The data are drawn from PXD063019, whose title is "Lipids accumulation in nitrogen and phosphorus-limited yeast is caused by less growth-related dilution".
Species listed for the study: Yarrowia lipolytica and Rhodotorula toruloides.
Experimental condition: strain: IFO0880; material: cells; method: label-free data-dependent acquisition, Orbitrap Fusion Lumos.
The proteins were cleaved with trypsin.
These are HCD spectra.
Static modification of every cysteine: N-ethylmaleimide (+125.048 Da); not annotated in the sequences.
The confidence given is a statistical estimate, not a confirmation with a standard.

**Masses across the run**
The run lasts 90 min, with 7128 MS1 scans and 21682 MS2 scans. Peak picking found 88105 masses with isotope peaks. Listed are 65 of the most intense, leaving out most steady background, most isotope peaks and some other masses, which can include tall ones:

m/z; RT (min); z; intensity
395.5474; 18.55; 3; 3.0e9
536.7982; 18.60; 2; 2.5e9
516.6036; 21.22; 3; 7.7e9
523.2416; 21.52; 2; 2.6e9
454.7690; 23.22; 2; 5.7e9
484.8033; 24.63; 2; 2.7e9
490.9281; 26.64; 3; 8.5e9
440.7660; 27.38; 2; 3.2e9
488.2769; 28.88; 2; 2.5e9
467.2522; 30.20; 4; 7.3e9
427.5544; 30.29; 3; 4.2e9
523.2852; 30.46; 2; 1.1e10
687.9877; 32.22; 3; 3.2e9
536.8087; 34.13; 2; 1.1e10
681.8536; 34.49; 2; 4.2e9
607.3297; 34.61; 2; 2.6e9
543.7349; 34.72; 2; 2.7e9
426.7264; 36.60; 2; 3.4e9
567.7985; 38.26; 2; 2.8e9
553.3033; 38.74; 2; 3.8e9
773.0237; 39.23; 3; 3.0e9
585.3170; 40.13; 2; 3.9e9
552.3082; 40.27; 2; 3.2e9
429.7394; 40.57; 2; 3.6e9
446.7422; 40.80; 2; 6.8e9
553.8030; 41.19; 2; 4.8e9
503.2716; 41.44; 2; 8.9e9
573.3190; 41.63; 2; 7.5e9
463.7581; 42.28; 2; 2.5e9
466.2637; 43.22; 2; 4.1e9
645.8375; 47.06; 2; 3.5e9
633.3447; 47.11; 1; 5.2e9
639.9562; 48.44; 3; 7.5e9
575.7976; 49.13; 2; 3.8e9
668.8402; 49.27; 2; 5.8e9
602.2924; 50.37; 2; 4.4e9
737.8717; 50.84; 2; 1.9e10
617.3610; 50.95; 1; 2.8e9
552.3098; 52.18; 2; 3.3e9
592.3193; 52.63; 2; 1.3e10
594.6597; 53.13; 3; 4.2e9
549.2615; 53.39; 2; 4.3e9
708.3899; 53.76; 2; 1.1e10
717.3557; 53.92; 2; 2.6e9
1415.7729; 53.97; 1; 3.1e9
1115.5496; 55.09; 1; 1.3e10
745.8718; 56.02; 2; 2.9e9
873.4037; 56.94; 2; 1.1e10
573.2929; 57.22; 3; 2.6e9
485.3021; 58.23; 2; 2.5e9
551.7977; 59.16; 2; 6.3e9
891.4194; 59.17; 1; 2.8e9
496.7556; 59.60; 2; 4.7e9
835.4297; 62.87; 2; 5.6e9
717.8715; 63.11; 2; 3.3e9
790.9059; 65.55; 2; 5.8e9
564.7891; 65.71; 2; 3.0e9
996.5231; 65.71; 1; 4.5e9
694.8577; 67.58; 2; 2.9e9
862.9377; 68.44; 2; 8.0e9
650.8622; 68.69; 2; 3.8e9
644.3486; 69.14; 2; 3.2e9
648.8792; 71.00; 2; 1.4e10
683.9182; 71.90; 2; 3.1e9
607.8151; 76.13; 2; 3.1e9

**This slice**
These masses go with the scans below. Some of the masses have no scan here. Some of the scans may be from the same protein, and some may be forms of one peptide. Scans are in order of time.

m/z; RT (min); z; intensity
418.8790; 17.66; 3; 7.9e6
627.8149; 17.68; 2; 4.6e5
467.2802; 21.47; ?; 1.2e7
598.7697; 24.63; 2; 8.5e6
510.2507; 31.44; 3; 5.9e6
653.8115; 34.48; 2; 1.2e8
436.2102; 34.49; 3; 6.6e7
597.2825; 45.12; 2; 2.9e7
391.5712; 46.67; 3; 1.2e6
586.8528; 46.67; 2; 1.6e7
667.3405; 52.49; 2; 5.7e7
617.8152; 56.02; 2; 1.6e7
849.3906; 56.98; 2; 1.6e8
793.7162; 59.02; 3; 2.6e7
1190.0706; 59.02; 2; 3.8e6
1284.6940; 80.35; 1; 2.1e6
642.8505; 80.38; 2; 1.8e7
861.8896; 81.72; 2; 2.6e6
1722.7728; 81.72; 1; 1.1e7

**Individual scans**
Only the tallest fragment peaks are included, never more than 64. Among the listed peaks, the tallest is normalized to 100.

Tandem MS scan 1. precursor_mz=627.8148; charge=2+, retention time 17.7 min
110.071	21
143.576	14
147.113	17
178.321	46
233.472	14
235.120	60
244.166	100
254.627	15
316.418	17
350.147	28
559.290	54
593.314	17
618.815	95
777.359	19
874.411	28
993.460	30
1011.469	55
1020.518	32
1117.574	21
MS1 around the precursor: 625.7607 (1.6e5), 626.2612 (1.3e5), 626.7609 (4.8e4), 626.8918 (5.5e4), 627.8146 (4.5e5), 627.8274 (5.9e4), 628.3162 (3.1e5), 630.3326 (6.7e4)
Assignments: y1 at 147.113; y2 at 244.166; y5 at 593.314; y9 at 1020.518; y10 at 1117.574; y10 2+ at 559.290; b2 at 235.120; b9 at 1011.469; b9-H2O at 993.460; precursor-H2O 2+ at 618.815; internal-PHD at 350.147; imm. H at 110.071
Candidates, best first:
- HPGEQLPHDPK: near certain
Source protein: NADH:ubiquinone reductase (non-electrogenic) (RHTO0S_03e08020g, A0A061AL67)

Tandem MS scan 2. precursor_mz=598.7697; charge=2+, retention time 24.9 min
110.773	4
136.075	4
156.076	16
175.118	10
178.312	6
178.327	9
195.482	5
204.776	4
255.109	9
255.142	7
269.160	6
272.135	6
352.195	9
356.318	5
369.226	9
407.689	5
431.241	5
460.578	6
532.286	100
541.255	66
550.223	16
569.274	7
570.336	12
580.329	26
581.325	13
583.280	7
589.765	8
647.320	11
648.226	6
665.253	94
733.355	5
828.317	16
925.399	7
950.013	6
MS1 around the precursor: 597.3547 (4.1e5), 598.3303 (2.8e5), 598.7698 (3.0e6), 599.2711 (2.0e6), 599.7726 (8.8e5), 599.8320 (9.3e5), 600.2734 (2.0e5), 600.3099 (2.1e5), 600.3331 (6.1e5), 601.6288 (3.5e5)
Assignments: y1 at 175.118; y3 at 369.226; y4 at 532.286; y5 at 647.320; y7 at 925.399; y8 2+ at 541.255; b2 at 272.135; b4 at 550.223; b5 at 665.253; b6 at 828.317; y2-NH3 at 255.142; y3-NH3 at 352.195; b2-NH3 at 255.109; b5-NH3 at 648.226; precursor-H2O 2+ at 589.765; imm. Y at 136.075
Candidates, best first:
- DRYDDYPPR: near certain
Source protein: BY PROTMAP: gi|472582411|gb|EMS20097.1| transformer-SR ribonucleoprotein [Rhodosporidium toruloides NP11] gi|647402461|emb|CDR48717.1| RHTO0S19e03136g1_1 [Rhodosporidium toruloides] (FGENESH: predicted gene_13.265, A0A0K3CLN8)

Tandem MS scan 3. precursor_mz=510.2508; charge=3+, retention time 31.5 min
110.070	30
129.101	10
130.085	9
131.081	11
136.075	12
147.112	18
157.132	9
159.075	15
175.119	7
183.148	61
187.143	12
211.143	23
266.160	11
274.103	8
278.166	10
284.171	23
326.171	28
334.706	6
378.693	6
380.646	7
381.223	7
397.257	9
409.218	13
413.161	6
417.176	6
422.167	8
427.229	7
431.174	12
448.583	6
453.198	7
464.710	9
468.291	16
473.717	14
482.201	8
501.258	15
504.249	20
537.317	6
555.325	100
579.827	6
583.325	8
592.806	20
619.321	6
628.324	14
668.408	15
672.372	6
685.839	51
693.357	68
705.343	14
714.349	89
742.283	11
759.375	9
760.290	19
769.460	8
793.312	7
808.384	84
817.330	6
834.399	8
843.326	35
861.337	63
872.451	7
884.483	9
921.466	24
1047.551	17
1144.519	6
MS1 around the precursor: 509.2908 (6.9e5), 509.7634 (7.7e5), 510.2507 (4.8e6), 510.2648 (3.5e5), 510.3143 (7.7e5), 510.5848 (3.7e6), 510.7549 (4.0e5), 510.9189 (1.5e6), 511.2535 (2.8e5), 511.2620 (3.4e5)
Assignments: y1 at 147.112; y2 at 284.171; y3 at 397.257; y4 at 468.291; y5 at 555.325; y5 2+ at 278.166; y6 at 668.408; y6 2+ at 334.706; y7 at 769.460; y8 at 884.483; y9 at 1047.551; y10 2+ at 592.806; y11 2+ at 628.324; y12 2+ at 685.839; y13 2+ at 714.349; b2 at 159.075; b3 at 274.103; b5 at 482.201; b7 at 760.290; b7 2+ at 380.646; b8 at 861.337; b8 2+ at 431.174; y1-H2O at 129.101; y1-NH3 at 130.085; y2-H2O at 266.160; y5-H2O at 537.317; y11-H2O 2+ at 619.321; y13-H2O 2+ at 705.343; b7-H2O at 742.283; b8-H2O at 843.326; b8-H2O 2+ at 422.167; a2 at 131.081; precursor-H2O 3+ at 504.249; internal-SALH at 409.218; imm. H at 110.070; imm. Y at 136.075
Candidates, best first:
- TGDAHYDTISALHK: near certain
Source protein: AAA+ ATPase domain-containing protein (AAT19DRAFT_8764, A0A2T0AI63)

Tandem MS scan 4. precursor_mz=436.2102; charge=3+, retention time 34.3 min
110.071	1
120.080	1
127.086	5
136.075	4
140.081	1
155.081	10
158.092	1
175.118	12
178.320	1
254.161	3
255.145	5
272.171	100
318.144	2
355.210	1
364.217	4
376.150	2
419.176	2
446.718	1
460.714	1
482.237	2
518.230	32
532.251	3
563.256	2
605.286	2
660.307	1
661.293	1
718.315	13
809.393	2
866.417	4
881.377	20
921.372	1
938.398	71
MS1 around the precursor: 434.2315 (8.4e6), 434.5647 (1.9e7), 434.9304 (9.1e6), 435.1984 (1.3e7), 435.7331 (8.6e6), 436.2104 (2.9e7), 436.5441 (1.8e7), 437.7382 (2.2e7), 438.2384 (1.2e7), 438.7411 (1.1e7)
Assignments: y1 at 175.118; y2 at 272.171; y10 2+ at 605.286; b2 at 155.081; b3 at 318.144; b6 at 660.307; b8 2+ at 460.714; b9 2+ at 518.230; y1-NH3 at 158.092; y2-H2O at 254.161; y2-NH3 at 255.145; y4-H2O at 532.251; a2 at 127.086; internal-PYD at 376.150; imm. Y at 136.075
Candidates, best first:
- PGYGERPYDPR: near certain
Source protein: BY PROTMAP: gi|472582411|gb|EMS20097.1| transformer-SR ribonucleoprotein [Rhodosporidium toruloides NP11] gi|647402461|emb|CDR48717.1| RHTO0S19e03136g1_1 [Rhodosporidium toruloides] (FGENESH: predicted gene_13.265, A0A0K3CLN8)

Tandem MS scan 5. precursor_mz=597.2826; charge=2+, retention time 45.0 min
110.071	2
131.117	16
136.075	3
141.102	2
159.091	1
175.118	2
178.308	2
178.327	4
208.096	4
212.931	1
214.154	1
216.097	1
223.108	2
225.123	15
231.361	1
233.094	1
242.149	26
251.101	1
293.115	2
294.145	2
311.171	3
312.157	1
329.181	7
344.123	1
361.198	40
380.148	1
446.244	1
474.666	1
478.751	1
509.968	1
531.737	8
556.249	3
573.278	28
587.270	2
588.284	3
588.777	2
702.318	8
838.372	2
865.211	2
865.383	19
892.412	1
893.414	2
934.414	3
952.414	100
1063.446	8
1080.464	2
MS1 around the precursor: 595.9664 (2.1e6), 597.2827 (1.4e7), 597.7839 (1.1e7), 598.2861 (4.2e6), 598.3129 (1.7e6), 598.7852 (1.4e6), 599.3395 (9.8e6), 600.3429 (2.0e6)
Assignments: y1 at 175.118; y2 at 361.198; y4 at 573.278; y5 at 702.318; y6 at 865.383; y7 at 952.414; y8 at 1080.464; b2 at 242.149; b3 at 329.181; y4-NH3 at 556.249; y8-NH3 at 1063.446; y8-H2O 2+ at 531.737; b2-NH3 at 225.123; b3-H2O at 311.171; b3-NH3 at 312.157; a2 at 214.154; internal-QS at 216.097; internal-SY-CO at 223.108; internal-SY at 251.101; internal-YE at 293.115; internal-SYE at 380.148; imm. Y at 136.075; imm. W at 159.091
Candidates, best first:
- LQSYEPDWR: near certain
Source protein: BY PROTMAP: gi|342320670|gb|EGU12609.1| Proteophosphoglycan ppg4 [Rhodotorula glutinis ATCC 204091] (FGENESH: predicted gene_1.681, A0A0K3C8L8)

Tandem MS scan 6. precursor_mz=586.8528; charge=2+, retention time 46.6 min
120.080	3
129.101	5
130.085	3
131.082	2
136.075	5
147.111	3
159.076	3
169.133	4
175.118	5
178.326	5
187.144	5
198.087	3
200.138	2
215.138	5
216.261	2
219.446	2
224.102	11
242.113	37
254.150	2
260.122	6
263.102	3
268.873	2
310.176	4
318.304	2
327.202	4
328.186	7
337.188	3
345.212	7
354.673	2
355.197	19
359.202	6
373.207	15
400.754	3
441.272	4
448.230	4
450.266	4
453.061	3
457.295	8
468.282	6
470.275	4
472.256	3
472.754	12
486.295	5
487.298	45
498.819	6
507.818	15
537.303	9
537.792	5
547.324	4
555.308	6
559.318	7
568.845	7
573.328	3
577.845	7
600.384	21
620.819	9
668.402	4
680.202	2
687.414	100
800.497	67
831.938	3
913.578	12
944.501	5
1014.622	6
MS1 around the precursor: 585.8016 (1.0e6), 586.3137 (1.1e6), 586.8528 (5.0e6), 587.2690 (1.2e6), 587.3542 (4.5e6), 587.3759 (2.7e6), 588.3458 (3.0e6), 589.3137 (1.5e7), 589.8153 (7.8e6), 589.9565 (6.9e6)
Assignments: y1 at 147.111; y4 at 487.298; y5 at 600.384; y6 at 687.414; y7 at 800.497; y7 2+ at 400.754; y8 at 913.578; y8 2+ at 457.295; y9 at 1014.622; y9 2+ at 507.818; b2 at 159.076; b3 at 260.122; b4 at 373.207; b5 at 486.295; b6 at 573.328; y1-H2O at 129.101; y1-NH3 at 130.085; y4-NH3 at 470.275; y9-H2O 2+ at 498.819; b3-H2O at 242.113; b4-H2O at 355.197; b5-H2O at 468.282; b6-H2O at 555.308; b7-H2O at 668.402; a2 at 131.082; a4 at 345.212; precursor-H2O 2+ at 577.845; internal-TL-CO at 187.144; internal-TL at 215.138
Candidates, best first:
- GTTLLSLPSRK: near certain
Source protein: Proteophosphoglycan 5 (FGENESH: predicted gene_5.187, A0A0K3CHW7)

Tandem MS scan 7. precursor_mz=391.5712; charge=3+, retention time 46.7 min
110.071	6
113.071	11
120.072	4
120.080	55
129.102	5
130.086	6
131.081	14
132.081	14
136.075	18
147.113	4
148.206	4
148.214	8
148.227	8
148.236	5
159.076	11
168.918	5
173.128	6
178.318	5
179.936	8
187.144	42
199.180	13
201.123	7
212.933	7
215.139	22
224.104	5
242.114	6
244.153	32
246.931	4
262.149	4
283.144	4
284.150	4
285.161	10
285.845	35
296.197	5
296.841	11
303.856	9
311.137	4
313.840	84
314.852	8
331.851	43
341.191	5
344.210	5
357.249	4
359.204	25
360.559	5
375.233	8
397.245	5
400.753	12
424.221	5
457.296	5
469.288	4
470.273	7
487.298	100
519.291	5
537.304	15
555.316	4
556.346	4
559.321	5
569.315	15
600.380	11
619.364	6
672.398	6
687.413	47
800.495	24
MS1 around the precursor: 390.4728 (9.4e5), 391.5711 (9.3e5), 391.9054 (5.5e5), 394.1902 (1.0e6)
Same neutral mass as scan 6, in a different charge state and at about the same time. The peaks in common include scan 6's b2, y1, y4, y5, y6, y7, y7 2+ and y8 2+.
Assignments: y1 at 147.113; y4 at 487.298; y4 2+ at 244.153; y5 at 600.380; y6 at 687.413; y6 2+ at 344.210; y7 at 800.495; y7 2+ at 400.753; y8 2+ at 457.296; b2 at 159.076; y1-H2O at 129.102; y1-NH3 at 130.086; y4-H2O at 469.288; y4-NH3 at 470.273; b3-H2O at 242.114; b6-H2O at 555.316; a2 at 131.081; internal-PSR at 341.191
Candidates, best first:
- GTTLLSLPSRK: near certain
Source protein: Proteophosphoglycan 5 (FGENESH: predicted gene_5.187, A0A0K3CHW7)

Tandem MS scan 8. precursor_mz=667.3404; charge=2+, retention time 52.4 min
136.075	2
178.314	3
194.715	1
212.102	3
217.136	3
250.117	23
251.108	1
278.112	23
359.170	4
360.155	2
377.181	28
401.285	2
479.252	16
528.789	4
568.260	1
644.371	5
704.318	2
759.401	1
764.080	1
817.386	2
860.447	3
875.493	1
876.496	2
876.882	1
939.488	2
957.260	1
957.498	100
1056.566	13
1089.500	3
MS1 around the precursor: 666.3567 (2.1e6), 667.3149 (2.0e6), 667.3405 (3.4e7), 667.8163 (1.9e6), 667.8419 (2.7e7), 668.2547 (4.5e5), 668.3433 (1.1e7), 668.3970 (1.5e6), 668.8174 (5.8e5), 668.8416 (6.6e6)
Assignments: y3 at 401.285; y5 at 644.371; y6 at 759.401; y7 at 860.447; y8 at 957.498; y8 2+ at 479.252; y9 at 1056.566; y9 2+ at 528.789; b2 at 278.112; b3 at 377.181; y8-H2O at 939.488; b3-H2O at 359.170; b3-NH3 at 360.155; a2 at 250.117; imm. Y at 136.075
Candidates, best first:
- NYVPTDQDILR: near certain
Source protein: G-protein alpha subunit-domain containing protein (AAT19DRAFT_16215, A0A2T0A616)

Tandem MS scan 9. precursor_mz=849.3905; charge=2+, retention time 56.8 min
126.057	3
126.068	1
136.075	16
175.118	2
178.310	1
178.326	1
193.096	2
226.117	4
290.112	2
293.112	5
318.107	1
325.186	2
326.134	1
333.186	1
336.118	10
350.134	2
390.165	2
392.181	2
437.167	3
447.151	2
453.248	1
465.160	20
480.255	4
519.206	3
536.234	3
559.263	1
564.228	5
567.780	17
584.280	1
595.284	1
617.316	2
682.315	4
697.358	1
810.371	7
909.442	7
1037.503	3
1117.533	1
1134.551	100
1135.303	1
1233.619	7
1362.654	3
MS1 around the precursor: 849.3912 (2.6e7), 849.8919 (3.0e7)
Assignments: y1 at 175.118; y3 at 333.186; y4 at 480.255; y5 at 595.284; y6 at 682.315; y7 at 810.371; y8 at 909.442; y9 at 1037.503; y10 at 1134.551; y10 2+ at 567.780; y11 at 1233.619; y11 2+ at 617.316; y12 at 1362.654; b3 at 336.118; b4 at 465.160; b5 at 564.228; y10-NH3 at 1117.533; y10-NH3 2+ at 559.263; b3-H2O at 318.107; b4-H2O at 447.151; a4 at 437.167; a5 at 536.234; internal-PQ at 226.117; internal-YE at 293.112; internal-VPQ at 325.186; internal-GYE at 350.134; internal-YEV at 392.181; internal-PQVQ at 453.248; imm. Y at 136.075
Candidates, best first:
- DGYEVPQVQSDFSAR: near certain
Source protein: BY PROTMAP: gi|342320670|gb|EGU12609.1| Proteophosphoglycan ppg4 [Rhodotorula glutinis ATCC 204091] (FGENESH: predicted gene_1.681, A0A0K3C8L8)

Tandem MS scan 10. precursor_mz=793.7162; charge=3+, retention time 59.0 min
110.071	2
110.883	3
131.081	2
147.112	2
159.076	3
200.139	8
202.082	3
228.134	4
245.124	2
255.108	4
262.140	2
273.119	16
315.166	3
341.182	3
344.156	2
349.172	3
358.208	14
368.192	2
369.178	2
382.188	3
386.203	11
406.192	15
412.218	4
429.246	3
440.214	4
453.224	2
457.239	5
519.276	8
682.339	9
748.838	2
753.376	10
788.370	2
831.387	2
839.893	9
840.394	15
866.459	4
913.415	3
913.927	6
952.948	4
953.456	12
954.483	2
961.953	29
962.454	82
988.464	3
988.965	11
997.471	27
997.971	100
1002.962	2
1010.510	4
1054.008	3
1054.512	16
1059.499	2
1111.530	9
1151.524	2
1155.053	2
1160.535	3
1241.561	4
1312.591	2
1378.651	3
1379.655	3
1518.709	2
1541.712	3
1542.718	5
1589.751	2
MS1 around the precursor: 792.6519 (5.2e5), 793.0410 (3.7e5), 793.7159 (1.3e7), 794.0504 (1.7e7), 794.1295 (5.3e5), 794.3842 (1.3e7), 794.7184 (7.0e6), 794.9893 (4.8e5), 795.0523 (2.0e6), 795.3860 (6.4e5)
Assignments: y1 at 147.112; y2 at 262.140; y3 at 349.172; y4 at 406.192; y5 at 519.276; y6 at 682.339; y7 at 753.376; y8 at 866.459; y10 at 1010.510; y13 at 1378.651; y14 at 1541.712; y15 2+ at 839.893; y17 2+ at 961.953; y18 2+ at 997.471; y19 2+ at 1054.008; b2 at 159.076; b3 at 273.119; b4 at 386.203; b5 at 457.239; b11 at 1241.561; b20 2+ at 1059.499; y17-H2O 2+ at 952.948; y18-H2O 2+ at 988.464; y18-NH3 2+ at 988.965; b3-H2O at 255.108; b4-H2O at 368.192; b4-NH3 at 369.178; b5-NH3 at 440.214; b16-H2O 2+ at 840.394; a2 at 131.081; a3 at 245.124; a4 at 358.208; a5 at 429.246; internal-NI-CO at 200.139; internal-SN at 202.082; internal-NI at 228.134; internal-SNI at 315.166; internal-PFH at 382.188; internal-APFH at 453.224; imm. H at 110.071; y13 iso1 at 1379.655; y14 iso1 at 1542.718
Candidates, best first:
- ASNIAPFHYSH[Oxidation]QGSLAYIGSDK: likely
Source protein: NADH:ubiquinone reductase (non-electrogenic) (RHTO0S_03e08020g, A0A061AL67), if the peptide is right

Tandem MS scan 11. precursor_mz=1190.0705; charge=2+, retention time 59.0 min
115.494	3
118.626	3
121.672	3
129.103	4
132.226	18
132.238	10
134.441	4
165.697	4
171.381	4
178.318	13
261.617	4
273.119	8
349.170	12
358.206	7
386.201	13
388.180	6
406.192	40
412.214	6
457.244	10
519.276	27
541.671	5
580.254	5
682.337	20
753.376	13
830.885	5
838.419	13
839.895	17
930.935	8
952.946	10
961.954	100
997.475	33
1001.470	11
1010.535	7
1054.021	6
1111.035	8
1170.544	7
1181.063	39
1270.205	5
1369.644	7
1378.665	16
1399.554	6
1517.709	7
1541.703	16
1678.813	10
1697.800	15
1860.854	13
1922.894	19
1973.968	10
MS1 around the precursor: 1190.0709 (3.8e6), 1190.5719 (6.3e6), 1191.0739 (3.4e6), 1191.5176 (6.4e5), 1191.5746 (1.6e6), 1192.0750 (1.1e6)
Assignments: y3 at 349.170; y4 at 406.192; y5 at 519.276; y6 at 682.337; y7 at 753.376; y13 at 1378.665; y14 at 1541.703; y15 2+ at 839.895; y17 at 1922.894; y17 2+ at 961.954; y18 2+ at 997.475; y19 2+ at 1054.021; y20 2+ at 1111.035; b3 at 273.119; b4 at 386.201; b5 at 457.244; b8 at 838.419; b9 at 1001.470; b12 at 1369.644; b16 at 1697.800; b17 at 1860.854; b17 2+ at 930.935; b18 at 1973.968; y1-H2O at 129.103; y4-H2O at 388.180; y15-H2O 2+ at 830.885; y17-H2O 2+ at 952.946; a4 at 358.206; precursor-H2O 2+ at 1181.063
Candidates, best first:
- ASNIAPFHYSH[Oxidation]QGSLAYIGSDK: likely
Source protein: NADH:ubiquinone reductase (non-electrogenic) (RHTO0S_03e08020g, A0A061AL67), if the peptide is right

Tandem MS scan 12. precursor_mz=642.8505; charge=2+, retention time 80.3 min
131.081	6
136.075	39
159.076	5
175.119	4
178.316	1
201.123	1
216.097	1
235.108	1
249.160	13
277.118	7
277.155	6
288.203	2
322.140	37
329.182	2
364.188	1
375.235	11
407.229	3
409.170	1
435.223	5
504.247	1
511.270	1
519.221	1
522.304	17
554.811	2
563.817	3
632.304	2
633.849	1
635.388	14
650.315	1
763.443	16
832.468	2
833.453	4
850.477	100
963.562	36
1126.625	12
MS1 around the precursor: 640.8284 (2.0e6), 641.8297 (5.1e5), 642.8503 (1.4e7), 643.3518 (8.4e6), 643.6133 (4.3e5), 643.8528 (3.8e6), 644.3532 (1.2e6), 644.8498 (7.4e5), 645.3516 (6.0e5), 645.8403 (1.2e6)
Assignments: y1 at 175.119; y2 at 288.203; y3 at 375.235; y4 at 522.304; y5 at 635.388; y6 at 763.443; y7 at 850.477; y8 at 963.562; y9 at 1126.625; y9 2+ at 563.817; b2 at 159.076; b3 at 322.140; b4 at 435.223; b6 at 650.315; y7-H2O at 832.468; y7-NH3 at 833.453; y9-H2O 2+ at 554.811; b5-H2O at 504.247; b6-H2O at 632.304; a2 at 131.081; a4 at 407.229; precursor-H2O 2+ at 633.849; internal-IS at 201.123; internal-SQ at 216.097; internal-AY at 235.108; internal-YI-CO at 249.160; internal-YI at 277.155; internal-ISQ at 329.182; internal-YIS at 364.188; imm. Y at 136.075
Candidates, best first:
- SAYISQLFSLR: near certain
Source protein: NADH:ubiquinone reductase (non-electrogenic) (RHTO0S_03e08020g, A0A061AL67)

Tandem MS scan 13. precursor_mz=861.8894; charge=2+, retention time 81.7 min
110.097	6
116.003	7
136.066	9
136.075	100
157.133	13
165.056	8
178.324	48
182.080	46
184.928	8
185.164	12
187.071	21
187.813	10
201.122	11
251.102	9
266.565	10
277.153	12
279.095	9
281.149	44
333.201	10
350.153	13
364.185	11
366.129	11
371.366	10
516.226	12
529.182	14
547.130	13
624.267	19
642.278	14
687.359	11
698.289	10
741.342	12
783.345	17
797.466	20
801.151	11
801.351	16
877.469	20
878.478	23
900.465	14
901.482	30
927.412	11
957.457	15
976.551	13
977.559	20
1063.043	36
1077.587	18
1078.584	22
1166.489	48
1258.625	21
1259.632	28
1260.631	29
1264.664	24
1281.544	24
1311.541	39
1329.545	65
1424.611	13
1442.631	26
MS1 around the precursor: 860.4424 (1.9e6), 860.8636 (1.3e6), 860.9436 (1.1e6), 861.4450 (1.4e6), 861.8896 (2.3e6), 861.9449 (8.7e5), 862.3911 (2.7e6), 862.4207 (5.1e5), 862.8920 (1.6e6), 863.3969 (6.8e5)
Assignments: y1 at 182.080; y2 at 281.149; b2 at 187.071; b8 at 801.351; b11 at 1166.489; b12 at 1329.545; b13 at 1442.631; b8-H2O at 783.345; b12-H2O at 1311.541; b13-H2O at 1424.611; internal-ISY at 364.185; internal-SYD at 366.129; imm. Y at 136.075
Candidates, best first:
- GEVDGTEISYDYLVY: very likely
Source protein: NADH:ubiquinone reductase (non-electrogenic) (RHTO0S_03e08020g, A0A061AL67)

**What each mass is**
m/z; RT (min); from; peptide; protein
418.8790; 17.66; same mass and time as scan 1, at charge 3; HPGEQLPHDPK; NADH:ubiquinone reductase (non-electrogenic) (A0A061AL67)
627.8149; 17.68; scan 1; HPGEQLPHDPK; NADH:ubiquinone reductase (non-electrogenic) (A0A061AL67)
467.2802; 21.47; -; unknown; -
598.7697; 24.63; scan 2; DRYDDYPPR; BY PROTMAP: gi|472582411|gb|EMS20097.1| transformer-SR ribonucleoprotein [Rhodosporidium toruloides NP11] gi|647402461|emb|CDR48717.1| RHTO0S19e03136g1_1 [Rhodosporidium toruloides] (A0A0K3CLN8)
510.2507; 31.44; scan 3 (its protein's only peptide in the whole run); TGDAHYDTISALHK; AAA+ ATPase domain-containing protein (A0A2T0AI63) (rests on one peptide)
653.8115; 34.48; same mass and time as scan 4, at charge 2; PGYGERPYDPR; BY PROTMAP: gi|472582411|gb|EMS20097.1| transformer-SR ribonucleoprotein [Rhodosporidium toruloides NP11] gi|647402461|emb|CDR48717.1| RHTO0S19e03136g1_1 [Rhodosporidium toruloides] (A0A0K3CLN8)
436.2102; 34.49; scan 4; PGYGERPYDPR; BY PROTMAP: gi|472582411|gb|EMS20097.1| transformer-SR ribonucleoprotein [Rhodosporidium toruloides NP11] gi|647402461|emb|CDR48717.1| RHTO0S19e03136g1_1 [Rhodosporidium toruloides] (A0A0K3CLN8)
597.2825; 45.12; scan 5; LQSYEPDWR; BY PROTMAP: gi|342320670|gb|EGU12609.1| Proteophosphoglycan ppg4 [Rhodotorula glutinis ATCC 204091] (A0A0K3C8L8)
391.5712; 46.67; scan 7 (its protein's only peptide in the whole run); GTTLLSLPSRK; Proteophosphoglycan 5 (A0A0K3CHW7) (rests on one peptide)
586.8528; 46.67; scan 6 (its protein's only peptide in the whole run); GTTLLSLPSRK; Proteophosphoglycan 5 (A0A0K3CHW7) (rests on one peptide)
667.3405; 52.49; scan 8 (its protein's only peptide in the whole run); NYVPTDQDILR; G-protein alpha subunit-domain containing protein (A0A2T0A616) (rests on one peptide)
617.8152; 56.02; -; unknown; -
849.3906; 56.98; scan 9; DGYEVPQVQSDFSAR; BY PROTMAP: gi|342320670|gb|EGU12609.1| Proteophosphoglycan ppg4 [Rhodotorula glutinis ATCC 204091] (A0A0K3C8L8)
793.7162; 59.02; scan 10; ASNIAPFHYSH[Oxidation]QGSLAYIGSDK (uncertain); NADH:ubiquinone reductase (non-electrogenic) (A0A061AL67), if the peptide is right
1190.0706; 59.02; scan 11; ASNIAPFHYSH[Oxidation]QGSLAYIGSDK (uncertain); NADH:ubiquinone reductase (non-electrogenic) (A0A061AL67), if the peptide is right
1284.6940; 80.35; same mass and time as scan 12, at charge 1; SAYISQLFSLR; NADH:ubiquinone reductase (non-electrogenic) (A0A061AL67)
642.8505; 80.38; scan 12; SAYISQLFSLR; NADH:ubiquinone reductase (non-electrogenic) (A0A061AL67)
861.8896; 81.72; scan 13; GEVDGTEISYDYLVY; NADH:ubiquinone reductase (non-electrogenic) (A0A061AL67)
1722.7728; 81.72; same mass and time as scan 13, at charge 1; GEVDGTEISYDYLVY; NADH:ubiquinone reductase (non-electrogenic) (A0A061AL67)

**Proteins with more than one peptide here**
- Scans 1, 12 and 13: 3 peptides of NADH:ubiquinone reductase (non-electrogenic) (RHTO0S_03e08020g, A0A061AL67). These scans cover residues 133-143, 240-254 and 565-575 of its 597 residues. Scans 10 and 11 may belong here too.
- Scans 2 and 4: 2 peptides of BY PROTMAP: gi|472582411|gb|EMS20097.1| transformer-SR ribonucleoprotein [Rhodosporidium toruloides NP11] gi|647402461|emb|CDR48717.1| RHTO0S19e03136g1_1 [Rhodosporidium toruloides] (FGENESH: predicted gene_13.265, A0A0K3CLN8). These scans cover residues 164-174 and 208-216 of its 265 residues.
- Scans 5 and 9: 2 peptides of BY PROTMAP: gi|342320670|gb|EGU12609.1| Proteophosphoglycan ppg4 [Rhodotorula glutinis ATCC 204091] (FGENESH: predicted gene_1.681, A0A0K3C8L8). These scans cover residues 561-569 and 576-590 of its 1120 residues.